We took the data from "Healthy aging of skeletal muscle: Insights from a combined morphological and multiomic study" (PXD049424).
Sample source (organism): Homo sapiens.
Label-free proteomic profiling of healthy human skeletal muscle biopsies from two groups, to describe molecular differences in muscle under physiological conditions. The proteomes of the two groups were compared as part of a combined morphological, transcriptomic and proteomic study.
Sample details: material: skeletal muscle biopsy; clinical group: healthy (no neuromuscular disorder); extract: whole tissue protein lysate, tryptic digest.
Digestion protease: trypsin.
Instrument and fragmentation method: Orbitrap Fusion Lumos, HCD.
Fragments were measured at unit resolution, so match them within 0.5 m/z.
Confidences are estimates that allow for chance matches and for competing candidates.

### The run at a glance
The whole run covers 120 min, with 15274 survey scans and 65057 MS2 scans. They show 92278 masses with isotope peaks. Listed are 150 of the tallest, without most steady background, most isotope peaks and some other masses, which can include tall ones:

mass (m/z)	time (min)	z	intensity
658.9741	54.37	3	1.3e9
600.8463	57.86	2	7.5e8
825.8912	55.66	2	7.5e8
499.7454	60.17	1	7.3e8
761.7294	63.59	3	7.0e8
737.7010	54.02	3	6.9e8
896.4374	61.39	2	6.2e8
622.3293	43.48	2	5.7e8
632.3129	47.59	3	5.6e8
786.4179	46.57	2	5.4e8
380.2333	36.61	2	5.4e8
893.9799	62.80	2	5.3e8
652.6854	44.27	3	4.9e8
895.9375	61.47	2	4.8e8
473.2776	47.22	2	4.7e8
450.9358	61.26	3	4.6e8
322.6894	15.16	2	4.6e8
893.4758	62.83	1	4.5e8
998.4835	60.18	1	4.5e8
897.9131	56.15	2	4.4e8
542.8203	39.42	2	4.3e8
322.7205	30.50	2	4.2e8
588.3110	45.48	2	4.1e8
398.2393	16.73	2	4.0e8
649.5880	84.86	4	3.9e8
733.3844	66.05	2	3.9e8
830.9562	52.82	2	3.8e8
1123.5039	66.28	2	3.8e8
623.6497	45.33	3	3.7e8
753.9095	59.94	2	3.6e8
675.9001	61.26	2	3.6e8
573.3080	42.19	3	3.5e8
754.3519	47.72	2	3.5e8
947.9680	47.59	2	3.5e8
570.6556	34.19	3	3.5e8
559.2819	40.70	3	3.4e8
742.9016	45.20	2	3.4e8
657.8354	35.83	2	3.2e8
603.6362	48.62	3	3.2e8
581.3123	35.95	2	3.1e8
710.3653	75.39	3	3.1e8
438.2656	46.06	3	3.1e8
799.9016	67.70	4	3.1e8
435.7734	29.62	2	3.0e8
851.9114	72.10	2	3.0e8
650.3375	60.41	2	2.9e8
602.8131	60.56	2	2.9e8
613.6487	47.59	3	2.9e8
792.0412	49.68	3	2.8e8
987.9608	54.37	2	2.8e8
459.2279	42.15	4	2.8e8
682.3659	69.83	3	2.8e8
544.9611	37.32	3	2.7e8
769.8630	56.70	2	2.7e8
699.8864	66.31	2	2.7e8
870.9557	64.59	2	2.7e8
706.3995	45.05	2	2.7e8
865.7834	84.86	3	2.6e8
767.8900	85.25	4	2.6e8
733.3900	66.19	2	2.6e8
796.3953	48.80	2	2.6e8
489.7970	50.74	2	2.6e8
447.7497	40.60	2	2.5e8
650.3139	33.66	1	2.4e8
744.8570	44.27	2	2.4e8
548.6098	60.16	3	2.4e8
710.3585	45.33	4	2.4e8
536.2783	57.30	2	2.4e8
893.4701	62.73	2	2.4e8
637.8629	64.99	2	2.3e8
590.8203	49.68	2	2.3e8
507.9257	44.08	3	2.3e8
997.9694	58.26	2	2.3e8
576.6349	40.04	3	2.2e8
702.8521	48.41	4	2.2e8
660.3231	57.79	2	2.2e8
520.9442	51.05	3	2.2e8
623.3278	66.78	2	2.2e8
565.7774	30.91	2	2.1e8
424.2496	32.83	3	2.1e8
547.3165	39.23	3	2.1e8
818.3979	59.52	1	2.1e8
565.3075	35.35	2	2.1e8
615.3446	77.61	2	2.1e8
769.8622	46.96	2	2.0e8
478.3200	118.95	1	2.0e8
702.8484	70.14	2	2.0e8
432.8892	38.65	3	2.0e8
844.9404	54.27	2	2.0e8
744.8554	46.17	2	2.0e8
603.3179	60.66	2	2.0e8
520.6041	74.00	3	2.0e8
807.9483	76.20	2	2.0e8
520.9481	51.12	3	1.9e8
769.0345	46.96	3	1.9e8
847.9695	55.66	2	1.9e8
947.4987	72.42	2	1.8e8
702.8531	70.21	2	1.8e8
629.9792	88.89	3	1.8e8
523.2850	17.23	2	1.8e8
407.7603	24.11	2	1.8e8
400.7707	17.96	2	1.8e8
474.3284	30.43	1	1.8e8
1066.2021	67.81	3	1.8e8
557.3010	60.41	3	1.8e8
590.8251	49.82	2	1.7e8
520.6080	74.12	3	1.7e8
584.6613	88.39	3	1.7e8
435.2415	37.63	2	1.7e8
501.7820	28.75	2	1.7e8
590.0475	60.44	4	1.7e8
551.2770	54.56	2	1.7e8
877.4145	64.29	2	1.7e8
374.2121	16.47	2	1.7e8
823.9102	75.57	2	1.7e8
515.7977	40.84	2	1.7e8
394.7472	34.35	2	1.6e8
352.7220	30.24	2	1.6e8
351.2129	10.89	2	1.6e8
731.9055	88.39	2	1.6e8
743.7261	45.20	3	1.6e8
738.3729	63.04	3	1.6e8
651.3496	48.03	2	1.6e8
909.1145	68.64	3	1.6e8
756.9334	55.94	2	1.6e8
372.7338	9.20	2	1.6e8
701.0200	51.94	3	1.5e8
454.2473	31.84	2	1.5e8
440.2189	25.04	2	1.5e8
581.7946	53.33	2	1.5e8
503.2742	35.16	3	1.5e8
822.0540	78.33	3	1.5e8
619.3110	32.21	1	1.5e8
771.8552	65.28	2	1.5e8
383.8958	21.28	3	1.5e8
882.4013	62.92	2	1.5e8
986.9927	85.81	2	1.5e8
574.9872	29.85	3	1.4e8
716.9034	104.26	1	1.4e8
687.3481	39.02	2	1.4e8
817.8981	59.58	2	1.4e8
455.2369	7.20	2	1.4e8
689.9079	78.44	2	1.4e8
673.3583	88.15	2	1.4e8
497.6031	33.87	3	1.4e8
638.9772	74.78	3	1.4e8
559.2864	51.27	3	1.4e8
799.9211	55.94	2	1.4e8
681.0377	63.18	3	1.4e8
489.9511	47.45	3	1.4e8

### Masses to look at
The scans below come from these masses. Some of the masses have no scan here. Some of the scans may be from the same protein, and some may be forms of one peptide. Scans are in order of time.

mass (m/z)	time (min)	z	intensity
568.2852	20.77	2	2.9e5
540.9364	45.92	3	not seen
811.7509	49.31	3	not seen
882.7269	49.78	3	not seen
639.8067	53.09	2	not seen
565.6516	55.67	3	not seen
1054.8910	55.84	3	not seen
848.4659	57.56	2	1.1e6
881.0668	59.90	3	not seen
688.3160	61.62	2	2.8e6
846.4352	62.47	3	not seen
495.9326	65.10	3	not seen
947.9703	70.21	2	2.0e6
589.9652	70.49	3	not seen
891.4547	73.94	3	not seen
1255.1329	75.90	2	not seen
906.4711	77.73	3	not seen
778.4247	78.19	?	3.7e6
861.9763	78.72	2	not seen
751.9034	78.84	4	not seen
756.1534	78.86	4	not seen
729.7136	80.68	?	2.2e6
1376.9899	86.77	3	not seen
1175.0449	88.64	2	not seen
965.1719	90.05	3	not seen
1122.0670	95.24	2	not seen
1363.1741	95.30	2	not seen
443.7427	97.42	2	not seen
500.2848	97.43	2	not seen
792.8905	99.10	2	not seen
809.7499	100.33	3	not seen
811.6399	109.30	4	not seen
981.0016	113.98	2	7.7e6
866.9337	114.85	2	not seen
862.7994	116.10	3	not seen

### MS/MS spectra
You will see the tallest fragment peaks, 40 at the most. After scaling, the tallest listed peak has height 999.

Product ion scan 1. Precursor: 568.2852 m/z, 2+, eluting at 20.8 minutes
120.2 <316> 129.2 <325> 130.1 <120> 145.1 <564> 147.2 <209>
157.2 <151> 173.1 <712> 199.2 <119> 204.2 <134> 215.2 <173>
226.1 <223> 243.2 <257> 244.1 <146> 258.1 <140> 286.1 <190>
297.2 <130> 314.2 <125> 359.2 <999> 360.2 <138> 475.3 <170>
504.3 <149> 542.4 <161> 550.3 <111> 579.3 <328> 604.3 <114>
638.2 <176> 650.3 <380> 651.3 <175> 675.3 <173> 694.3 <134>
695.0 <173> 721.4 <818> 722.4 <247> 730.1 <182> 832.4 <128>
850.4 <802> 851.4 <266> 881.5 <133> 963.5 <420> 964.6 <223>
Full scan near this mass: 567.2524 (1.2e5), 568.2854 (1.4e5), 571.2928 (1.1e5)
Explained peaks: 147.2 (y_1); 359.2 (y_3); 579.3 (y_5); 650.3 (y_6); 721.4 (y_7); 850.4 (y_8); 963.5 (y_9); 173.1 (b_2); 286.1 (b_3); 129.2 (y_1-H2O); 504.3 (y_4-H2O); 832.4 (y_8-H2O); 145.1 (a_2); 258.1 (a_3); 360.2 (y_3 isotope); 651.3 (y_6 isotope); 722.4 (y_7 isotope); 851.4 (y_8 isotope); 964.6 (y_9 isotope)
Proposed peptides:
  TAIQ[Deamidated]AAGYPDK - 98%

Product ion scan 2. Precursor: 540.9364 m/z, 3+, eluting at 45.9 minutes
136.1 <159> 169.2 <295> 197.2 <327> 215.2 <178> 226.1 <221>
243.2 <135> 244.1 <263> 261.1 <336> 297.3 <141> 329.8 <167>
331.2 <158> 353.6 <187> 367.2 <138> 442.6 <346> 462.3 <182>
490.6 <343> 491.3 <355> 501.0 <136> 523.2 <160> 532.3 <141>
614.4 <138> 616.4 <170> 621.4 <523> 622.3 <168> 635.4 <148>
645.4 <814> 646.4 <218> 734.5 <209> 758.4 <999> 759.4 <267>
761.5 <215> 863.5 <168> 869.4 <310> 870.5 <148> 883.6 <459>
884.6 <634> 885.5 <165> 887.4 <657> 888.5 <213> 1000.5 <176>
Explained peaks: 261.1 (y_2); 491.3 (y_4); 645.4 (y_6); 758.4 (y_7); 887.4 (y_8); 1000.5 (y_9); 501.0 (y_9^2); 761.5 (y_13^2); 215.2 (b_2); 621.4 (b_5); 734.5 (b_6); 863.5 (b_7); 616.4 (b_11^2); 243.2 (y_2-H2O); 244.1 (y_2-NH3); 197.2 (b_2-H2O); 622.3 (b_5 isotope); 646.4 (y_6 isotope); 759.4 (y_7 isotope); 888.5 (y_8 isotope)
Proposed peptides:
  VDKFMIELD[Dehydrated]GTENK - 65%
  VDKFMIELDGT[Dehydrated]ENK - 15%
  VDKFMIELDGTE[Dehydrated]NK - 5%
The doubt is over which residue is modified.

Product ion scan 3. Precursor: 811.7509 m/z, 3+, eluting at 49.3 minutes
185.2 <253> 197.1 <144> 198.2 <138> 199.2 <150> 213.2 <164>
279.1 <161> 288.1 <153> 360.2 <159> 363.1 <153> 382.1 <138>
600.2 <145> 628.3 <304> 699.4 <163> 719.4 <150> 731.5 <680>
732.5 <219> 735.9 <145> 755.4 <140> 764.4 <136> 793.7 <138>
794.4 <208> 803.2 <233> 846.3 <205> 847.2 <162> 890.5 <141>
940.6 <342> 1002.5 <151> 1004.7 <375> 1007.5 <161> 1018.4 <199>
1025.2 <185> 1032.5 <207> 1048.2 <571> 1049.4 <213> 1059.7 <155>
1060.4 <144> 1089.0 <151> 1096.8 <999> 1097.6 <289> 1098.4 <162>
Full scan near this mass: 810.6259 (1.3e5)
Explained peaks: 360.2 (y_3); 803.2 (y_7); 846.3 (y_15^2); 940.6 (y_17^2); 1004.7 (y_19^2); 1048.2 (y_20^2); 1096.8 (y_21^2); 731.5 (y_21^3)
Proposed peptides:
  AAVPSGASTGIYEALELRDGDKGR - 90%

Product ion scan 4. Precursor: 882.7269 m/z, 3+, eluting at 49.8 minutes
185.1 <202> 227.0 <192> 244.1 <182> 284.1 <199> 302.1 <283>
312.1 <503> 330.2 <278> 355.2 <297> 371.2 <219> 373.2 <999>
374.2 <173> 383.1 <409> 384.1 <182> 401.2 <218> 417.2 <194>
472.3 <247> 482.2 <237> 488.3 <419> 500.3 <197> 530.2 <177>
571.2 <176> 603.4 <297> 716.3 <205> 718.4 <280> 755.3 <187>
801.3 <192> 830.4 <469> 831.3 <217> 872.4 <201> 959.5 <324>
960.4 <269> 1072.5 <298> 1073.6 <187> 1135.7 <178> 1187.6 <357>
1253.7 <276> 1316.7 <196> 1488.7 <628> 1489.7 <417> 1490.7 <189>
Explained peaks: 373.2 (y_3); 488.3 (y_4); 603.4 (y_5); 716.3 (y_6); 830.4 (y_7); 959.5 (y_8); 1072.5 (y_9); 1187.6 (y_10); 1316.7 (y_11); 1488.7 (y_13); 330.2 (b_3); 401.2 (b_4); 500.3 (b_5); 571.2 (b_6); 801.3 (b_8); 872.4 (b_9); 355.2 (y_3-H2O); 312.1 (b_3-H2O); 383.1 (b_4-H2O); 482.2 (b_5-H2O); 302.1 (a_3 or y_5^2); 472.3 (a_5 or b_10^2); 374.2 (y_3 isotope); 831.3 (y_7 isotope); 1073.6 (y_9 isotope); 1489.7 (y_13 isotope)
Proposed peptides:
  EEAAVATEAASQN[Deamidated]GEDLENLDDPEK - 60%
  EEAAVATEAASQNGEDLENLDDPEK picked at isotope +1 - 35%
Deamidation and a 13C precursor both add about 1 Da.

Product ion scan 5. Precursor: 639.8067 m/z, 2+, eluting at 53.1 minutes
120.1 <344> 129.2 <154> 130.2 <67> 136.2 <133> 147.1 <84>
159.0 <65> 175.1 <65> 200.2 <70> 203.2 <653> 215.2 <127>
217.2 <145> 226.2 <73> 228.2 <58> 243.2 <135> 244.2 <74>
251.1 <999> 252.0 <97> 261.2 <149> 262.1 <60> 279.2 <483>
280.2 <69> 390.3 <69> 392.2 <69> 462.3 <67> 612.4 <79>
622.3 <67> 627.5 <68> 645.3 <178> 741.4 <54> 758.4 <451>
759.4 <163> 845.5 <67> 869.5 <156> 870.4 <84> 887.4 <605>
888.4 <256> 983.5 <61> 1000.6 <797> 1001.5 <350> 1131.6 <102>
Explained peaks: 147.1 (y_1); 261.2 (y_2); 390.3 (y_3); 645.3 (y_6); 758.4 (y_7); 887.4 (y_8); 1000.6 (y_9); 1131.6 (y_10); 279.2 (b_2); 392.2 (b_3); 129.2 (y_1-H2O); 243.2 (y_2-H2O); 741.4 (y_7-NH3); 869.5 (y_8-H2O); 983.5 (y_9-NH3); 251.1 (a_2); 759.4 (y_7 isotope); 888.4 (y_8 isotope); 1001.5 (y_9 isotope)
Proposed peptides:
  FMIELD[Dehydrated]GTENK - 55%
  FMIELDGT[Dehydrated]ENK - 30%
The doubt is over which residue is modified.

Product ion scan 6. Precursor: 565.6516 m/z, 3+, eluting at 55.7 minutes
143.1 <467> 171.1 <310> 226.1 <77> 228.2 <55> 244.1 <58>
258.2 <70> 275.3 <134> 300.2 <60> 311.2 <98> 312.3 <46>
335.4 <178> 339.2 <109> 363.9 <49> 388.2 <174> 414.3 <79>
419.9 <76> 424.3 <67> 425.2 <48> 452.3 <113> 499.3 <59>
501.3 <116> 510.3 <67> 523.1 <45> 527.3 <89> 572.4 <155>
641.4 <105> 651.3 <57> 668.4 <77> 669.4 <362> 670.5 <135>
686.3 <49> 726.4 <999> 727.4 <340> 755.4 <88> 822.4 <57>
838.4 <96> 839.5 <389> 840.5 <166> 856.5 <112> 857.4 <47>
Explained peaks: 275.3 (y_2); 388.2 (y_3); 501.3 (y_4); 572.4 (y_5); 669.4 (y_6); 335.4 (y_6^2); 726.4 (y_7); 363.9 (y_7^2); 839.5 (y_8); 171.1 (b_2); 300.2 (b_3); 414.3 (b_4); 527.3 (b_5); 755.4 (b_7); 856.5 (b_8); 258.2 (y_2-NH3); 510.3 (b_5-NH3); 838.4 (b_8-H2O); 419.9 (b_8-H2O^2); 143.1 (a_2); 499.3 (a_5); 641.4 (b_6 or y_12^2); 670.5 (y_6 isotope); 727.4 (y_7 isotope); 840.5 (y_8 isotope); 857.4 (b_8 isotope)
Proposed peptides:
  AVENINNTLGPALLQK - 99%

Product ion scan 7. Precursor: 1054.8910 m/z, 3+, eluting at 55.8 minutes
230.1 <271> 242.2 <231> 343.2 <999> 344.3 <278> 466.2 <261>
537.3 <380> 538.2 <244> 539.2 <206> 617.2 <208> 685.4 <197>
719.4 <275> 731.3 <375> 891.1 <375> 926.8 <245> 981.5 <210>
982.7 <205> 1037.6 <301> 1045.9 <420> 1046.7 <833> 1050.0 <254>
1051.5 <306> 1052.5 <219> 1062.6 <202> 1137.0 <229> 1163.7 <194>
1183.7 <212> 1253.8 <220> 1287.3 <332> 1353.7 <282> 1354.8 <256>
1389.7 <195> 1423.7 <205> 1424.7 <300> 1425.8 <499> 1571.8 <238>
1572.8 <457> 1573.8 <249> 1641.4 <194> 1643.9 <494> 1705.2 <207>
Explained peaks: no assignments
Proposed peptides: no peptide assigned

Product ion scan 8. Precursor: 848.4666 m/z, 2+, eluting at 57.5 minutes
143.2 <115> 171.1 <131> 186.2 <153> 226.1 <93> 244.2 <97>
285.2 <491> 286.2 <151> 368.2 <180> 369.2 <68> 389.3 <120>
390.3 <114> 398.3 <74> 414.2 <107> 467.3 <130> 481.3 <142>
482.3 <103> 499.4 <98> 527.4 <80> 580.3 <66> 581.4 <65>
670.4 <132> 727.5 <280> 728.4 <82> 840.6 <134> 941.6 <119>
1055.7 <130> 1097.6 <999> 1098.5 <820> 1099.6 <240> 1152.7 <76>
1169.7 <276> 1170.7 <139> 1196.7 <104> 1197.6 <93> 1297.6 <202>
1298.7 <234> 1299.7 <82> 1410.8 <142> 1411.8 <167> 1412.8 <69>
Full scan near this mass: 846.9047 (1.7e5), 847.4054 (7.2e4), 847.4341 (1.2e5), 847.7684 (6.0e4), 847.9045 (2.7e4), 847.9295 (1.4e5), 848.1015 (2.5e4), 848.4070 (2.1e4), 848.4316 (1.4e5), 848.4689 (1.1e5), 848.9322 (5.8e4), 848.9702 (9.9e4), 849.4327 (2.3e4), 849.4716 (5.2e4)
Relative to scan 6, the neutral mass is about 0.99 Da heavier. Shared peaks include scan 6's b_2, b_4 and b_5.
Explained peaks: 389.3 (y_3); 670.4 (y_6); 727.5 (y_7); 840.6 (y_8); 941.6 (y_9); 1055.7 (y_10); 1169.7 (y_11); 171.1 (b_2); 414.2 (b_4); 527.4 (b_5); 1152.7 (y_11-NH3); 143.2 (a_2); 499.4 (a_5); 728.4 (y_7 isotope); 1170.7 (y_11 isotope)
Proposed peptides:
  AVENINNTLGPALLQ[Deamidated]K - 95%

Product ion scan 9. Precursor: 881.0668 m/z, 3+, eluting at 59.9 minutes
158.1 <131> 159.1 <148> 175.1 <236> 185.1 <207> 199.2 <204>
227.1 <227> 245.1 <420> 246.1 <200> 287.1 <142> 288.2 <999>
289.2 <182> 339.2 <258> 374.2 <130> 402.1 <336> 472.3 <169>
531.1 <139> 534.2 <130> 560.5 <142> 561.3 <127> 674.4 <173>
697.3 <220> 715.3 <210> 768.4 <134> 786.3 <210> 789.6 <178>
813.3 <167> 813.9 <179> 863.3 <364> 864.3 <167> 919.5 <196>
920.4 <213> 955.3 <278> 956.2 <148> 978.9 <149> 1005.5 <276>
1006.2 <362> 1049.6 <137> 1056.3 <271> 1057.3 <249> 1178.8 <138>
Explained peaks: 175.1 (y_1); 1005.5 (y_8); 1006.2 (b_18^2); 158.1 (y_1-NH3); 715.3 (b_7-H2O); 531.1 (b_5 or y_4); 159.1 (Imm-W)
Proposed peptides:
  GLEAC[Carbamidomethyl]AMSLDTQETQC[Carbamidomethyl]QSVWVAR picked at isotope +1 - 25%

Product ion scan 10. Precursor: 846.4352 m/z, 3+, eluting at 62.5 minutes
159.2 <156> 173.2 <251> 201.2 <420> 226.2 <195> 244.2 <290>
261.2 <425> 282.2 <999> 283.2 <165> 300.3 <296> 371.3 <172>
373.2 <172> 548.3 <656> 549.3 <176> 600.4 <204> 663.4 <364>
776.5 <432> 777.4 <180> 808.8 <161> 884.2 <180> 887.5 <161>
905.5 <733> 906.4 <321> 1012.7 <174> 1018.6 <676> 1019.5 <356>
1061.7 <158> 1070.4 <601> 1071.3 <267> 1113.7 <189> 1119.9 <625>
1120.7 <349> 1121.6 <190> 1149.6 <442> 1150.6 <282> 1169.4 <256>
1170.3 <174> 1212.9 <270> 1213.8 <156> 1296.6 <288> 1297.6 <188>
Explained peaks: 261.2 (y_2); 548.3 (y_5); 663.4 (y_6); 776.5 (y_7); 905.5 (y_8); 1018.6 (y_9); 1149.6 (y_10); 1296.6 (y_11); 884.2 (y_15^2); 1012.7 (y_17^2); 1070.4 (y_18^2); 1119.9 (y_19^2); 1169.4 (y_20^2); 1212.9 (y_21^2); 201.2 (b_2); 300.3 (b_3); 1113.7 (b_10); 244.2 (y_2-NH3); 373.2 (y_3-NH3); 887.5 (y_8-H2O); 282.2 (b_3-H2O); 173.2 (a_2); 371.3 (a_4); 808.8 (y_21^3 or b_14-NH3^2); 549.3 (y_5 isotope); 777.4 (y_7 isotope); 906.4 (y_8 isotope); 1019.5 (y_9 isotope); 1150.6 (y_10 isotope); 1297.6 (y_11 isotope)
Proposed peptides:
  LSVVDQEKVDKFMIELDGTENK - 99%

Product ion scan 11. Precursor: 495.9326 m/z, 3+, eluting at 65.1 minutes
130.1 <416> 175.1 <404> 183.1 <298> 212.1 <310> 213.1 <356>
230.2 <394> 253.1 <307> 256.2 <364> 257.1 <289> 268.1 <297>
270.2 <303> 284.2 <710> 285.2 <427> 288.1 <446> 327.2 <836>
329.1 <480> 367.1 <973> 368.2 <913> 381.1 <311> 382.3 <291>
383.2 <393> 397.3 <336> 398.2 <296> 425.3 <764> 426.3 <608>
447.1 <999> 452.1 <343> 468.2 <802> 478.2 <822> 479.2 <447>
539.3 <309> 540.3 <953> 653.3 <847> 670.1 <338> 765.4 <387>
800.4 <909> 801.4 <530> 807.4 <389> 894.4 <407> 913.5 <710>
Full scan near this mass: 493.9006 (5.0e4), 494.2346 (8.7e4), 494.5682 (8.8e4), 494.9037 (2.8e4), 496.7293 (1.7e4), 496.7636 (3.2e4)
Explained peaks: 175.1 (y_1); 288.1 (y_2); 425.3 (y_3); 540.3 (y_4); 653.3 (y_5); 800.4 (y_6); 913.5 (y_7); 670.1 (y_11^2); 447.1 (y_11^3); 270.2 (y_2-H2O); 801.4 (y_6 isotope)
Proposed peptides:
  FPNDVLFLDHIR - 99%

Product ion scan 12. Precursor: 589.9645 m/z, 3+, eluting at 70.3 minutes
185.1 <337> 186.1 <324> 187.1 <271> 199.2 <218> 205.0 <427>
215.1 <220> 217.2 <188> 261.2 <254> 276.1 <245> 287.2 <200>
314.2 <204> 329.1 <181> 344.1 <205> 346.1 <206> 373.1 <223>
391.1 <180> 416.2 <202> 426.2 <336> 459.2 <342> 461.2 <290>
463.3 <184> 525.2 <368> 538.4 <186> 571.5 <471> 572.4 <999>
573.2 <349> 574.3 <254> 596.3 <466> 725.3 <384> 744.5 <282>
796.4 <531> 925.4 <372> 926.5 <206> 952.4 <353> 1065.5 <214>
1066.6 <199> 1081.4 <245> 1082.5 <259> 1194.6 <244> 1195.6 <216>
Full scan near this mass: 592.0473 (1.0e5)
Explained peaks: 725.3 (y_4); 925.4 (y_6); 463.3 (y_6^2); 1081.4 (y_8); 1194.6 (y_9); 205.0 (b_2); 276.1 (b_3); 461.2 (b_5); 344.1 (b_7^2); 744.5 (b_8); 373.1 (b_4-NH3 or b_8^2); 926.5 (y_6 isotope); 1195.6 (y_9 isotope)
Proposed peptides:
  FGANAILGVSLAVC[Glutathione]K - 85%

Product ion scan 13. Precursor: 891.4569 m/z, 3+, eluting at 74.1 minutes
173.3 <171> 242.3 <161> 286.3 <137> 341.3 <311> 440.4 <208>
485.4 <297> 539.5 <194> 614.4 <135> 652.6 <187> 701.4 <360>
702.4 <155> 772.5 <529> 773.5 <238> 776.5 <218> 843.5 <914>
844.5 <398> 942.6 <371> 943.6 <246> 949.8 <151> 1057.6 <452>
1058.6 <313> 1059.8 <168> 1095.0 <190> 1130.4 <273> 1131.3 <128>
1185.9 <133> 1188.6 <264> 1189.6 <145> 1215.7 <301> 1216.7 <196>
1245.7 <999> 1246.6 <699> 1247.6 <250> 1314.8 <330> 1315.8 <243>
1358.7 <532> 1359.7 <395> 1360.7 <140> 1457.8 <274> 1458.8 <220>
Explained peaks: 614.4 (y_4); 701.4 (y_5); 772.5 (y_6); 843.5 (y_7); 942.6 (y_8); 1057.6 (y_9); 1188.6 (y_10); 1245.7 (y_11); 1358.7 (y_12); 1457.8 (y_13); 1130.4 (y_21^2); 173.3 (b_2); 286.3 (b_3); 776.5 (b_8); 1215.7 (b_12); 1314.8 (b_13); 539.5 (b_6-NH3); 485.4 (y_3 or b_5); 1095.0 (y_20^2 or b_22^2); 702.4 (y_5 isotope); 773.5 (y_6 isotope); 844.5 (y_7 isotope); 943.6 (y_8 isotope); 1058.6 (y_9 isotope); 1189.6 (y_10 isotope); 1216.7 (b_12 isotope); 1246.6 (y_11 isotope); 1315.8 (b_13 isotope); 1359.7 (y_12 isotope); 1458.8 (y_13 isotope)
Proposed peptides:
  TAIQAAGYPDKVVIGMDVAASEFYR - 90%

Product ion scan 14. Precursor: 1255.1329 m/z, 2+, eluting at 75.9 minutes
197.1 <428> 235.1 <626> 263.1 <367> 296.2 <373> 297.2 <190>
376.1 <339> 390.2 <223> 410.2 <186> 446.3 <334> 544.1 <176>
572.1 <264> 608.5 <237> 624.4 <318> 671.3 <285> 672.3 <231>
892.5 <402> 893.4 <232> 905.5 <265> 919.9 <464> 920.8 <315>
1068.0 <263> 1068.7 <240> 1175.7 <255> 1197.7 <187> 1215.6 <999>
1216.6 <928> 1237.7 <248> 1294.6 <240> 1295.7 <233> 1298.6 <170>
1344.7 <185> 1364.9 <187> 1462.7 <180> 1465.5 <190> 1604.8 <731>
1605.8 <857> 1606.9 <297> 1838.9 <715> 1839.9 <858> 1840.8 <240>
Explained peaks: 446.3 (y_4); 892.5 (y_8); 1215.6 (y_11); 608.5 (y_11^2); 1344.7 (y_12); 1604.8 (y_14); 1838.9 (y_16); 919.9 (y_16^2); 1068.0 (y_19^2); 1197.7 (y_21^2); 263.1 (b_2); 376.1 (b_3); 572.1 (b_5); 671.3 (b_6); 905.5 (b_8); 1294.6 (b_11); 235.1 (a_2); 893.4 (y_8 isotope); 1216.6 (y_11 isotope); 1295.7 (b_11 isotope); 1605.8 (y_14 isotope); 1839.9 (y_16 isotope)
Proposed peptides:
  DFLPVVPHPYEPPEPSFDTVAR - 90%

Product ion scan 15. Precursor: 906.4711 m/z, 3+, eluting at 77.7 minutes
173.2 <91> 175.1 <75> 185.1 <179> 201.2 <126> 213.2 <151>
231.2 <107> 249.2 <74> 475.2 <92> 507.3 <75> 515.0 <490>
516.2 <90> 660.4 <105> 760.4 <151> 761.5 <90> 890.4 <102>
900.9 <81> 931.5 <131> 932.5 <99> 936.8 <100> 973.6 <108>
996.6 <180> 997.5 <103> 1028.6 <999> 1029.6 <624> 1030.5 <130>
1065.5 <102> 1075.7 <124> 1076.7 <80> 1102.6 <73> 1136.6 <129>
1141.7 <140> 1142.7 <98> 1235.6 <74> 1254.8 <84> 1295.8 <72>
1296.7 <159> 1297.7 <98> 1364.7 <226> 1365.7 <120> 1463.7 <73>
Explained peaks: 175.1 (y_1); 660.4 (y_6); 931.5 (y_9); 1028.6 (y_10); 515.0 (y_10^2); 1141.7 (y_11); 1254.8 (y_12); 213.2 (b_2); 475.2 (b_4); 973.6 (b_9); 1136.6 (b_10); 1235.6 (b_11); 1364.7 (b_12); 1463.7 (b_13); 185.1 (a_2); 760.4 (a_7); 932.5 (y_9 isotope); 1142.7 (y_11 isotope); 1365.7 (b_12 isotope)
Proposed peptides:
  VLFDPESGQYVEVLLPPSSPGPPHR - 99%

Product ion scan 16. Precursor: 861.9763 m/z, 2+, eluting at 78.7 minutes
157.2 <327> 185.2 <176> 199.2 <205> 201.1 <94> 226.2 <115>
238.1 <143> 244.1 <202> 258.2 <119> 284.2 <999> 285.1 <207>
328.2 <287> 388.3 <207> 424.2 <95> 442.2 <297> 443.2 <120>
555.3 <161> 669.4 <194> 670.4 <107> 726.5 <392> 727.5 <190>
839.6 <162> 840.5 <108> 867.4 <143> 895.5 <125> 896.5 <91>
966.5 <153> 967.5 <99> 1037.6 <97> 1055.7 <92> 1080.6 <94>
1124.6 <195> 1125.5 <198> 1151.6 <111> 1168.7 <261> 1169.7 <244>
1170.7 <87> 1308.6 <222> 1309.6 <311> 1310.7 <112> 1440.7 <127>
Against scan 6, this peptide measures about 28.01 Da heavier. Shared peaks include that scan's y_3, y_7 and y_8. Moved by the same mass: scan 6's b_2 to 199.2, b_3 to 328.2, b_4 to 442.2, b_5 to 555.3.
Explained peaks: 388.3 (y_3); 726.5 (y_7); 839.6 (y_8); 1168.7 (y_11); 199.2 (b_2); 328.2 (b_3); 442.2 (b_4); 555.3 (b_5); 1151.6 (b_11); 258.2 (y_2-NH3); 424.2 (b_4-H2O); 867.4 (b_8-NH3); 1037.6 (b_10-NH3); 669.4 (y_6 or b_6); 443.2 (b_4 isotope); 727.5 (y_7 isotope); 840.5 (y_8 isotope); 1169.7 (y_11 isotope)
Proposed peptides:
  [Formyl]-AVENINNTLGPALLQK - 85%

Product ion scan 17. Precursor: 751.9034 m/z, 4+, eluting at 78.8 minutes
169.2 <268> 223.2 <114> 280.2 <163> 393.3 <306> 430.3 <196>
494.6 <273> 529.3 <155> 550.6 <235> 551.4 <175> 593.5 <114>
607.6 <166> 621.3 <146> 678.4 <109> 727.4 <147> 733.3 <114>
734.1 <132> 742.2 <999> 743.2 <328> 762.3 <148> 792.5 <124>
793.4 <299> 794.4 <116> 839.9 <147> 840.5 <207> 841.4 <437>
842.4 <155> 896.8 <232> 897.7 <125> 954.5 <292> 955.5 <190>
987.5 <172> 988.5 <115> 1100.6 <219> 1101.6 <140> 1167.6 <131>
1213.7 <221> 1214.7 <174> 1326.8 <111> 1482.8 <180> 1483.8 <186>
Explained peaks: 727.4 (y_8); 841.4 (y_9); 954.5 (y_10); 1167.6 (y_12); 1482.8 (y_15); 742.2 (y_15^2); 839.9 (y_17^2); 621.3 (b_6); 678.4 (b_7); 987.5 (b_10); 494.6 (b_10^2); 1100.6 (b_11); 1213.7 (b_12); 607.6 (b_12^2); 1326.8 (b_13); 762.3 (b_15^2); 223.2 (a_2); 896.8 (y_18^2 or b_27^3); 842.4 (y_9 isotope); 955.5 (y_10 isotope); 988.5 (b_10 isotope); 1101.6 (b_11 isotope); 1214.7 (b_12 isotope); 1483.8 (y_15 isotope)
Proposed peptides:
  HIADLAGN[Ammonia-loss]PDLILPVPAFNVINGGSHAGNK - 30%

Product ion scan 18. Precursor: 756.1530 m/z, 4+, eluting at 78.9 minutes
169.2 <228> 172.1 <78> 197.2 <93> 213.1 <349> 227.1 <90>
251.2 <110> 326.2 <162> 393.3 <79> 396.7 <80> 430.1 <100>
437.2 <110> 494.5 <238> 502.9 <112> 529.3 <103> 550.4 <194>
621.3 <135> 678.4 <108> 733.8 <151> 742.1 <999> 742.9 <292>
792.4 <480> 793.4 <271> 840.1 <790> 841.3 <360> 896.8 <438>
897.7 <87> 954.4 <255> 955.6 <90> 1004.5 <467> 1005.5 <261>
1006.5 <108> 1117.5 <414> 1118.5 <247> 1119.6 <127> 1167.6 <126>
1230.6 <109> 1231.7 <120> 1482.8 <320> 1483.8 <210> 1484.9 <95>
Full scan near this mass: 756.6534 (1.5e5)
Explained peaks: 954.4 (y_10); 1167.6 (y_12); 1482.8 (y_15); 742.1 (y_15^2); 840.1 (y_17^2); 896.8 (y_18^2); 251.2 (b_2); 437.2 (b_4); 550.4 (b_5); 621.3 (b_6); 678.4 (b_7); 792.4 (b_8); 396.7 (b_8^2); 1004.5 (b_10); 502.9 (b_10^2); 1117.5 (b_11); 1230.6 (b_12); 793.4 (b_8 isotope); 955.6 (y_10 isotope); 1005.5 (b_10 isotope); 1118.5 (b_11 isotope); 1483.8 (y_15 isotope)
Proposed peptides:
  HIADLAGNPDLILPVPAFNVINGGSHAGNK - 90%

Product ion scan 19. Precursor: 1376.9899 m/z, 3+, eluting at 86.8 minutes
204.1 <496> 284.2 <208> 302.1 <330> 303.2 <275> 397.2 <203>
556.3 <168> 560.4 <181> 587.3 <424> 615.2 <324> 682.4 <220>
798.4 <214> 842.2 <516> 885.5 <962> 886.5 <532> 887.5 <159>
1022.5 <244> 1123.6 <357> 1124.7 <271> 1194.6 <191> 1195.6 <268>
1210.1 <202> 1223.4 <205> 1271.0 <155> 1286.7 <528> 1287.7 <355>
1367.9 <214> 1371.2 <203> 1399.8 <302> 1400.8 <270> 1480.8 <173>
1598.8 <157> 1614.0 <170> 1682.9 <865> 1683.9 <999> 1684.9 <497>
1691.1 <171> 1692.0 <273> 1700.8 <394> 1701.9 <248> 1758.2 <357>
Explained peaks: 204.1 (y_2); 560.4 (y_5); 885.5 (y_8); 1022.5 (y_9); 1123.6 (y_10); 1286.7 (y_11); 1399.8 (y_12); 1682.9 (y_15); 842.2 (y_15^2); 1195.6 (y_21^2); 1758.2 (y_33^2); 1210.1 (y_34^3); 615.2 (b_6); 1480.8 (y_13-H2O); 1614.0 (b_31-H2O^2); 587.3 (a_6); 1371.2 (parent-H2O^3); 886.5 (y_8 isotope); 1124.7 (y_10 isotope); 1287.7 (y_11 isotope); 1400.8 (y_12 isotope); 1683.9 (y_15 isotope)
Proposed peptides:
  AEDEGIICVEGMAGGAVHIDYNCVPSVIYTHPEVAWVGK - 90%

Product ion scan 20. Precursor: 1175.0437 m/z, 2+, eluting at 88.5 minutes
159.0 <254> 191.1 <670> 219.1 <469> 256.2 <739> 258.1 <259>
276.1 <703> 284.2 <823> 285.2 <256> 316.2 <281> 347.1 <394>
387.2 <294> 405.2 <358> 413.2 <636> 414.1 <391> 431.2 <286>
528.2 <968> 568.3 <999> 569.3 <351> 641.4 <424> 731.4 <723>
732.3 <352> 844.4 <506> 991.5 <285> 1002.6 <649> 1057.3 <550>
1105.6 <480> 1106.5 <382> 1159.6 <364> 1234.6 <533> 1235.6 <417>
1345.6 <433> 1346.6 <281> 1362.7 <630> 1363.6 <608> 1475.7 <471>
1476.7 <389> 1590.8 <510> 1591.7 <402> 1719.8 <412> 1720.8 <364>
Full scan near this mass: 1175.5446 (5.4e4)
Explained peaks: 276.1 (y_2); 405.2 (y_3); 568.3 (y_4); 731.4 (y_5); 844.4 (y_6); 991.5 (y_7); 1105.6 (y_8); 1234.6 (y_9); 1362.7 (y_10); 1475.7 (y_11); 1590.8 (y_12); 1719.8 (y_13); 219.1 (b_2); 347.1 (b_3); 258.1 (y_2-H2O); 387.2 (y_3-H2O); 191.1 (a_2); 159.0 (Imm-W); 569.3 (y_4 isotope); 732.3 (y_5 isotope); 1106.5 (y_8 isotope); 1235.6 (y_9 isotope); 1363.6 (y_10 isotope); 1476.7 (y_11 isotope); 1591.7 (y_12 isotope); 1720.8 (y_13 isotope)
Proposed peptides:
  AFQPWEDIQENFLYYEEK - 99%

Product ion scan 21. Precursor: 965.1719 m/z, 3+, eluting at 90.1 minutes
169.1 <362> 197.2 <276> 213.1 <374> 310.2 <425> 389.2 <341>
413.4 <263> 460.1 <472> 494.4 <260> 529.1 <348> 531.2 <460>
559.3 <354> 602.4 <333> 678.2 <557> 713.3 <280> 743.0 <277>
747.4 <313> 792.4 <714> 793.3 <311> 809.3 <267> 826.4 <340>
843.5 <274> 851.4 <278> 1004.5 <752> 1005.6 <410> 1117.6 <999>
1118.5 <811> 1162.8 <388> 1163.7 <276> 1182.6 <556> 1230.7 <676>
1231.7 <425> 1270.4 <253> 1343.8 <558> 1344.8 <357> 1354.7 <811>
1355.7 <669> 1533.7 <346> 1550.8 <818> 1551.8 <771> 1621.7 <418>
Compared with scan 18, the neutral mass is about 128.09 Da lighter. Recurring here: scan 18's b_8, b_10, b_11 and b_12. Shifted by that mass: scan 18's y_10 to 826.4 (y_9 here), y_15 to 1354.7 (y_14 here).
Explained peaks: 713.3 (y_8); 826.4 (y_9); 1354.7 (y_14); 1550.8 (y_16); 792.4 (b_8); 1004.5 (b_10); 1117.6 (b_11); 559.3 (b_11^2); 1230.7 (b_12); 1343.8 (b_13); 793.3 (b_8 isotope); 1005.6 (b_10 isotope); 1118.5 (b_11 isotope); 1231.7 (b_12 isotope); 1344.8 (b_13 isotope); 1355.7 (y_14 isotope); 1551.8 (y_16 isotope)
Proposed peptides:
  HIADLAGNPDLILPVPAFNVINGGSHAGN - 90%

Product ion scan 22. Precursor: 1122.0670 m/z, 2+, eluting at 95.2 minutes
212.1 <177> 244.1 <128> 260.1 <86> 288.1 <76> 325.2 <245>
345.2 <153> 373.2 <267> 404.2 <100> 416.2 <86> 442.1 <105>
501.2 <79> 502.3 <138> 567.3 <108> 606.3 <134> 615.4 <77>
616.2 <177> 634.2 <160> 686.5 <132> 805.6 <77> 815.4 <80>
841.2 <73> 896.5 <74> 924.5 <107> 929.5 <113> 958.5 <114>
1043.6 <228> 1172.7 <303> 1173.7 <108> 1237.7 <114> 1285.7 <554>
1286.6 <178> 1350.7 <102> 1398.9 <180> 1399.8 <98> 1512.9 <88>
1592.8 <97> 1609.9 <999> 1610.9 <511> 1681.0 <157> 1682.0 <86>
Explained peaks: 260.1 (y_2); 373.2 (y_3); 502.3 (y_4); 615.4 (y_5); 686.5 (y_6); 815.4 (y_7); 929.5 (y_8); 1043.6 (y_9); 1172.7 (y_10); 1285.7 (y_11); 1398.9 (y_12); 1512.9 (y_13); 1609.9 (y_14); 805.6 (y_14^2); 1681.0 (y_15); 841.2 (y_15^2); 416.2 (b_5); 634.2 (b_7); 958.5 (b_10); 1592.8 (y_14-NH3); 616.2 (b_7-H2O); 606.3 (a_7); 1173.7 (y_10 isotope); 1286.6 (y_11 isotope); 1399.8 (y_12 isotope); 1610.9 (y_14 isotope); 1682.0 (y_15 isotope)
Proposed peptides:
  GDEGGFAPNILENNEALELLK - 99%

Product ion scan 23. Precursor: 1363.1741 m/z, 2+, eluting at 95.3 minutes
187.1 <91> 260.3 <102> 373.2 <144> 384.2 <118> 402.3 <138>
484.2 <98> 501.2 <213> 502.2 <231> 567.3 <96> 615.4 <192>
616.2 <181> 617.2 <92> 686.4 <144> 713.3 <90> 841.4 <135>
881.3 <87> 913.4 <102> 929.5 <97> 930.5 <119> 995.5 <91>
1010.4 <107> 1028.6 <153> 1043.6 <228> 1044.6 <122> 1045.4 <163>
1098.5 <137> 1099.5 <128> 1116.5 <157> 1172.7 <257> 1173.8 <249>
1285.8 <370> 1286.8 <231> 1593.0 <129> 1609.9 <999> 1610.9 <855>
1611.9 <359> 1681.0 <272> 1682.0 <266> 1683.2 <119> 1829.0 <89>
Compared with scan 22, the neutral mass is about 482.21 Da heavier. The peaks in common include scan 22's y_5, y_6, y_8, y_9, y_10, y_11, y_14 and y_15. Shifted by that mass: that scan's b_7 to 1116.5 (b_12 here).
Explained peaks: 260.3 (y_2); 373.2 (y_3); 502.2 (y_4); 615.4 (y_5); 686.4 (y_6); 929.5 (y_8); 1043.6 (y_9); 1172.7 (y_10); 1285.8 (y_11); 1609.9 (y_14); 1681.0 (y_15); 187.1 (b_2); 402.3 (b_4); 501.2 (b_5); 841.4 (b_9); 1045.4 (b_11); 1116.5 (b_12); 1593.0 (y_14-NH3); 384.2 (b_4-H2O); 484.2 (b_5-NH3); 881.3 (b_10-NH3); 1098.5 (b_12-H2O); 1044.6 (y_9 isotope); 1286.8 (y_11 isotope); 1610.9 (y_14 isotope); 1682.0 (y_15 isotope)
Proposed peptides:
  DATNVGD[Dehydrated]EGGFAPNILENNEALELLK - 65%
  DATNVGDE[Dehydrated]GGFAPNILENNEALELLK - 20%
The doubt is over which residue is modified.

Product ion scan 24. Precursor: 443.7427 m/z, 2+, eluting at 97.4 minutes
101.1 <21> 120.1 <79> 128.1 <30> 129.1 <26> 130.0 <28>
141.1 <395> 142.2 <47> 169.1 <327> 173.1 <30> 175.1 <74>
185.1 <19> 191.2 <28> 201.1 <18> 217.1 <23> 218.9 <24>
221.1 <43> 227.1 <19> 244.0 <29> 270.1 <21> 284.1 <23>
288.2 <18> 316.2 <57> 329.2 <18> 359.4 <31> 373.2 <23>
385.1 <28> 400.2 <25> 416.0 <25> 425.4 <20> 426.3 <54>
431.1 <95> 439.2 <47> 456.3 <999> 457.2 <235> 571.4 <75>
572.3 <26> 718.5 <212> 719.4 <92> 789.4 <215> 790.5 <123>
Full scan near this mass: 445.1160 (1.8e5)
Explained peaks: 175.1 (y_1); 456.3 (y_4); 718.5 (y_6); 789.4 (y_7); 169.1 (b_2); 316.2 (b_3); 431.1 (b_4); 439.2 (y_4-NH3); 141.1 (a_2); 120.1 (Imm-F); 457.2 (y_4 isotope); 719.4 (y_6 isotope); 790.5 (y_7 isotope)
Proposed peptides:
  PAFDPALR - 99%

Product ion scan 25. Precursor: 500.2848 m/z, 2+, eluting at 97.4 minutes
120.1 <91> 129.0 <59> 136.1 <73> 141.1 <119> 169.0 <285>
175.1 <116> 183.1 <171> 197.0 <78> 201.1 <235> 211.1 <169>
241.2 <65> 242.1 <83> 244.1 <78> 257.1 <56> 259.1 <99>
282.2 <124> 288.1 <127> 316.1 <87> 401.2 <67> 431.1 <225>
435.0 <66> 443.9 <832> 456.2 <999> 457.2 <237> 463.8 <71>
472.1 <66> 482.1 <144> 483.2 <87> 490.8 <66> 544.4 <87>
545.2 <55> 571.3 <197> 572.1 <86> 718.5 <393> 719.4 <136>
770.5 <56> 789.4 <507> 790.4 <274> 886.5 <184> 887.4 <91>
Against scan 24, the neutral mass is about 113.08 Da heavier. Shared peaks include scan 24's y_1, y_4, y_6 and y_7. Moved by the same mass: scan 24's b_2 to 282.2 (b_3 here), b_4 to 544.4 (b_5 here).
Explained peaks: 175.1 (y_1); 288.1 (y_2); 456.2 (y_4); 571.3 (y_5); 718.5 (y_6); 789.4 (y_7); 886.5 (y_8); 443.9 (y_8^2); 211.1 (b_2); 282.2 (b_3); 544.4 (b_5); 183.1 (a_2); 401.2 (a_4); 120.1 (Imm-F); 457.2 (y_4 isotope); 572.1 (y_5 isotope); 719.4 (y_6 isotope); 790.4 (y_7 isotope); 887.4 (y_8 isotope)
Proposed peptides:
  LPAFDPALR - 99%

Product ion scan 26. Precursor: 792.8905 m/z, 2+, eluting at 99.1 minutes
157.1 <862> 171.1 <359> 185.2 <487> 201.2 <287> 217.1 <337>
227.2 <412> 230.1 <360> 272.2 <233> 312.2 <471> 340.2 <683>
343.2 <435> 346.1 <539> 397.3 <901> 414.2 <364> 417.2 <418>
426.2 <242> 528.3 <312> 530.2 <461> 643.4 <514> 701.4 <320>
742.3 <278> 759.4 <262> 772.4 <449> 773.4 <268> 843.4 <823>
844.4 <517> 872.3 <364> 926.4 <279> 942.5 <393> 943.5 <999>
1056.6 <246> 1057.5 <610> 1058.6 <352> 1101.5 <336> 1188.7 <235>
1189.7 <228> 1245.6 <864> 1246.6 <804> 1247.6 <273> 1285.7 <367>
Compared with scan 13, the neutral mass is about 1087.58 Da lighter. Recurring here: scan 13's y_5, y_6, y_7, y_8, y_9, y_10 and y_11. Moved by the same mass: that scan's b_13 to 227.2 (b_2 here).
Explained peaks: 701.4 (y_5); 772.4 (y_6); 843.4 (y_7); 942.5 (y_8); 1057.5 (y_9); 1188.7 (y_10); 1245.6 (y_11); 227.2 (b_2); 340.2 (b_3); 397.3 (b_4); 528.3 (b_5); 643.4 (b_6); 742.3 (b_7); 157.1 (y_1-H2O); 312.2 (a_3); 773.4 (y_6 isotope); 844.4 (y_7 isotope); 1058.6 (y_9 isotope); 1246.6 (y_11 isotope)
Proposed peptides:
  [Formyl]-VVIGMDVAASEFYR - 90%

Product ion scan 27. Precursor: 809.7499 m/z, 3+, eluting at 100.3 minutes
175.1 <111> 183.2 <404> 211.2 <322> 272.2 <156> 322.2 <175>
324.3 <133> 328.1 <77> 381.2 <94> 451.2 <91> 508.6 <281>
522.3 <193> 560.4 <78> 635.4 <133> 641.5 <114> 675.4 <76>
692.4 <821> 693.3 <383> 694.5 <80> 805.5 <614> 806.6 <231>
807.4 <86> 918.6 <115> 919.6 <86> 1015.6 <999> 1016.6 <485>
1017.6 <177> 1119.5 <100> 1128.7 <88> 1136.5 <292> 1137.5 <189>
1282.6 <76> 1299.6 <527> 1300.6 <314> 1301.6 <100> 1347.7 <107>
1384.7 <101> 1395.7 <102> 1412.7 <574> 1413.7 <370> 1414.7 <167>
Explained peaks: 175.1 (y_1); 322.2 (y_2); 451.2 (y_3); 522.3 (y_4); 635.4 (y_5); 692.4 (y_6); 805.5 (y_7); 918.6 (y_8); 1015.6 (y_9); 508.6 (y_9^2); 1128.7 (y_10); 1136.5 (b_10); 1299.6 (b_11); 1412.7 (b_12); 675.4 (y_6-NH3); 1119.5 (b_10-NH3); 1282.6 (b_11-NH3); 641.5 (b_11-H2O^2); 1395.7 (b_12-NH3); 1384.7 (a_12); 693.3 (y_6 isotope); 806.6 (y_7 isotope); 919.6 (y_8 isotope); 1016.6 (y_9 isotope); 1137.5 (b_10 isotope); 1300.6 (b_11 isotope); 1413.7 (b_12 isotope)
Proposed peptides:
  [Formyl]-IANDNSLNHEYLPILGLAEFR - 55%
  IANDNS[Formyl]LNHEYLPILGLAEFR - 5%
The doubt is over which residue is modified.

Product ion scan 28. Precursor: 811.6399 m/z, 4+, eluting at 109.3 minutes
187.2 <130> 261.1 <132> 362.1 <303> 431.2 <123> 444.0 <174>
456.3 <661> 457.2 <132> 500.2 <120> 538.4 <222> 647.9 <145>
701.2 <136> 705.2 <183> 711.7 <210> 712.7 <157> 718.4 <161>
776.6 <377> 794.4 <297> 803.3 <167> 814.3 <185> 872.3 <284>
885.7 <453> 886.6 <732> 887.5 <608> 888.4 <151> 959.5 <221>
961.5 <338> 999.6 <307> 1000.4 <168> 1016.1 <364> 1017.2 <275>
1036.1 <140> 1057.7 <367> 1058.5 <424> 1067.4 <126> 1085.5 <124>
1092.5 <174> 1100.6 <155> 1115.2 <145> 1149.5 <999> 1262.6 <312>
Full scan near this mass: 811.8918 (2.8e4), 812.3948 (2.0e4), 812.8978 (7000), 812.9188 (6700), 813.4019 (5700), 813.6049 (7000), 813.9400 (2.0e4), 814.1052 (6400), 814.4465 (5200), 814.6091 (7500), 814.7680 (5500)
Explained peaks: 456.3 (y_4); 718.4 (y_6); 886.6 (y_8); 444.0 (y_8^2); 999.6 (y_9); 500.2 (y_9^2); 961.5 (y_26^3); 362.1 (b_3); 872.3 (b_7); 1085.5 (b_10); 776.6 (b_14^2); 885.7 (b_16^2); 1016.1 (b_18^2); 1067.4 (b_10-H2O); 1057.7 (b_19-H2O^2); 711.7 (b_19^3 or b_13^2); 457.2 (y_4 isotope)
Proposed peptides:
  [Formyl]-GYLEDEHAAAHAEEAFFNTILPAFDPALR - 35%

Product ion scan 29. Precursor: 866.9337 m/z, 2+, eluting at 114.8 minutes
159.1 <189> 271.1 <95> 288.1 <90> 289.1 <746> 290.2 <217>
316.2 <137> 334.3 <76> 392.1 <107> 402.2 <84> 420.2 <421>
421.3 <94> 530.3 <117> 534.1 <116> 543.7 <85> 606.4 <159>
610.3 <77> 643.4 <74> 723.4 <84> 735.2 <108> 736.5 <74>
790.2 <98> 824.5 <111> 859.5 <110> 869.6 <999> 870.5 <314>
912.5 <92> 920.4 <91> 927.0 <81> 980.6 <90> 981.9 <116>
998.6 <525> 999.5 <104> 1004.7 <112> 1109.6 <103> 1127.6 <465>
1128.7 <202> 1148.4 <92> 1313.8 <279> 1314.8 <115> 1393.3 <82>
Explained peaks: 530.3 (y_5); 643.4 (y_6); 869.6 (y_8); 998.6 (y_9); 1127.6 (y_10); 1313.8 (y_11); 289.1 (b_2); 420.2 (b_3); 606.4 (b_4); 735.2 (b_5); 980.6 (y_9-H2O); 1109.6 (y_10-H2O); 271.1 (b_2-H2O); 402.2 (b_3-H2O); 392.1 (a_3); 159.1 (Imm-W); 421.3 (b_3 isotope); 870.5 (y_8 isotope); 999.5 (y_9 isotope); 1128.7 (y_10 isotope); 1314.8 (y_11 isotope)
Proposed peptides:
  [Formyl]-LFMWEEPEIQAALK - 90%

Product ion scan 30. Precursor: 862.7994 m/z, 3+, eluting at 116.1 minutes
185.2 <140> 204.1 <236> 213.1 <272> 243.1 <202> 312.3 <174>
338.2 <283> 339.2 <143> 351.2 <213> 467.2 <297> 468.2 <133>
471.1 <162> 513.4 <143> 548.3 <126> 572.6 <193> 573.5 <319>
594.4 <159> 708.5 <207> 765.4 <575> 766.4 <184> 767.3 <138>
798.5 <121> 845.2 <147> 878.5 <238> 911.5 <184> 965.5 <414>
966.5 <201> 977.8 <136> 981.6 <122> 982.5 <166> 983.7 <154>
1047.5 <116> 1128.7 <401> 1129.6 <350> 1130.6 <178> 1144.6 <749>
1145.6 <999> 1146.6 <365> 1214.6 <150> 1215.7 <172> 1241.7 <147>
Explained peaks: 204.1 (y_2); 351.2 (y_3); 708.5 (y_7); 765.4 (y_8); 878.5 (y_9); 965.5 (y_10); 1128.7 (y_11); 1241.7 (y_12); 213.1 (b_2); 312.3 (b_3); 798.5 (b_9); 911.5 (b_10); 982.5 (b_11); 1145.6 (b_12); 573.5 (b_12^2); 1214.6 (b_13-H2O); 1215.7 (b_13-NH3); 185.2 (a_2); 594.4 (y_6 or b_7-H2O); 766.4 (y_8 isotope); 966.5 (y_10 isotope); 1129.6 (y_11 isotope); 1146.6 (b_12 isotope)
Proposed peptides:
  VLVTGAAGQ[Deamidated]IAYSLLYSIGNGSVFGK - 85%

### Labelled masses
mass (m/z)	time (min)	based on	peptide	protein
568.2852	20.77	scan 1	TAIQ[Deamidated]AAGYPDK	ENO3
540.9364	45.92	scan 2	VDKFMIELD[Dehydrated]GTENK (site uncertain)	ENO3
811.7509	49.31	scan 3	AAVPSGASTGIYEALELRDGDKGR	ENO3
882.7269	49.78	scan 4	EEAAVATEAASQN[Deamidated]GEDLENLDDPEK (uncertain)	APOBEC2
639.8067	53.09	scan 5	FMIELD[Dehydrated]GTENK (site uncertain)	ENO3
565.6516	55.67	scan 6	AVENINNTLGPALLQK	ENO3
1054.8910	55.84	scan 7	no label	-
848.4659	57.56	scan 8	AVENINNTLGPALLQ[Deamidated]K	ENO3
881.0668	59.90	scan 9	GLEAC[Carbamidomethyl]AMSLDTQETQC[Carbamidomethyl]QSVWVAR picked at isotope +1 (only a guess)	IL17REL, if the peptide is right
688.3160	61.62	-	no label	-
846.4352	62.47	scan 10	LSVVDQEKVDKFMIELDGTENK	ENO3
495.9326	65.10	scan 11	FPNDVLFLDHIR	PPP1R27
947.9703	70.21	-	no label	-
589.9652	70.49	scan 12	FGANAILGVSLAVC[Glutathione]K	ENO3 (or a close relative)
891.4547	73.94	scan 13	TAIQAAGYPDKVVIGMDVAASEFYR	ENO3
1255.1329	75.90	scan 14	DFLPVVPHPYEPPEPSFDTVAR	PROB1
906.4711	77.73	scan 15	VLFDPESGQYVEVLLPPSSPGPPHR	PROB1
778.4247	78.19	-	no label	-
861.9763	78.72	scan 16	[Formyl]-AVENINNTLGPALLQK	ENO3
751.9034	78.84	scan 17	HIADLAGN[Ammonia-loss]PDLILPVPAFNVINGGSHAGNK (only a guess)	ENO3, if the peptide is right
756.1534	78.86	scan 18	HIADLAGNPDLILPVPAFNVINGGSHAGNK	ENO3
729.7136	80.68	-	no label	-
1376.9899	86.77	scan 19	AEDEGIICVEGMAGGAVHIDYNCVPSVIYTHPEVAWVGK	DLD
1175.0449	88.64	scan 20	AFQPWEDIQENFLYYEEK	APOBEC2
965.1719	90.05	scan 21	HIADLAGNPDLILPVPAFNVINGGSHAGN	ENO3
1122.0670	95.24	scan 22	GDEGGFAPNILENNEALELLK	ENO3
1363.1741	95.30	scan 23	DATNVGD[Dehydrated]EGGFAPNILENNEALELLK (site uncertain)	ENO3
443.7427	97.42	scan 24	PAFDPALR	APOBEC2
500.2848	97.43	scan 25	LPAFDPALR	APOBEC2
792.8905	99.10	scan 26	[Formyl]-VVIGMDVAASEFYR	ENO3
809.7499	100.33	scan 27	[Formyl]-IANDNSLNHEYLPILGLAEFR (uncertain)	GOT1, if the peptide is right
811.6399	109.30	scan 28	[Formyl]-GYLEDEHAAAHAEEAFFNTILPAFDPALR (only a guess)	APOBEC2, if the peptide is right
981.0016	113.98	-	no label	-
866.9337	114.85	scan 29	[Formyl]-LFMWEEPEIQAALK	APOBEC2
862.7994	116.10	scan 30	VLVTGAAGQ[Deamidated]IAYSLLYSIGNGSVFGK	MDH1

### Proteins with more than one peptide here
- Scans 1, 2, 3, 5, 6, 8, 10, 12, 13, 16, 18, 21, 22, 23 and 26: 13 peptides of Beta-enolase (ENO3, P13929). These scans cover residues 33-56, 65-80, 82-103, 106-120, 133-162 and 203-253 of its 434 residues. 1 of the peptides could also come from a close relative. Scan 17 may belong here too.
- Scans 4, 20, 24, 25 and 29: 5 peptides of C->U-editing enzyme APOBEC-2 (APOBEC2, Q9Y235). These scans cover residues 5-29, 108-116, 154-167 and 201-218 of its 224 residues. Scan 28 may belong here too.
- Scans 14 and 15: 2 peptides of Proline-rich basic protein 1 (PROB1, E7EW31). These scans cover residues 686-707 and 904-928 of its 1015 residues.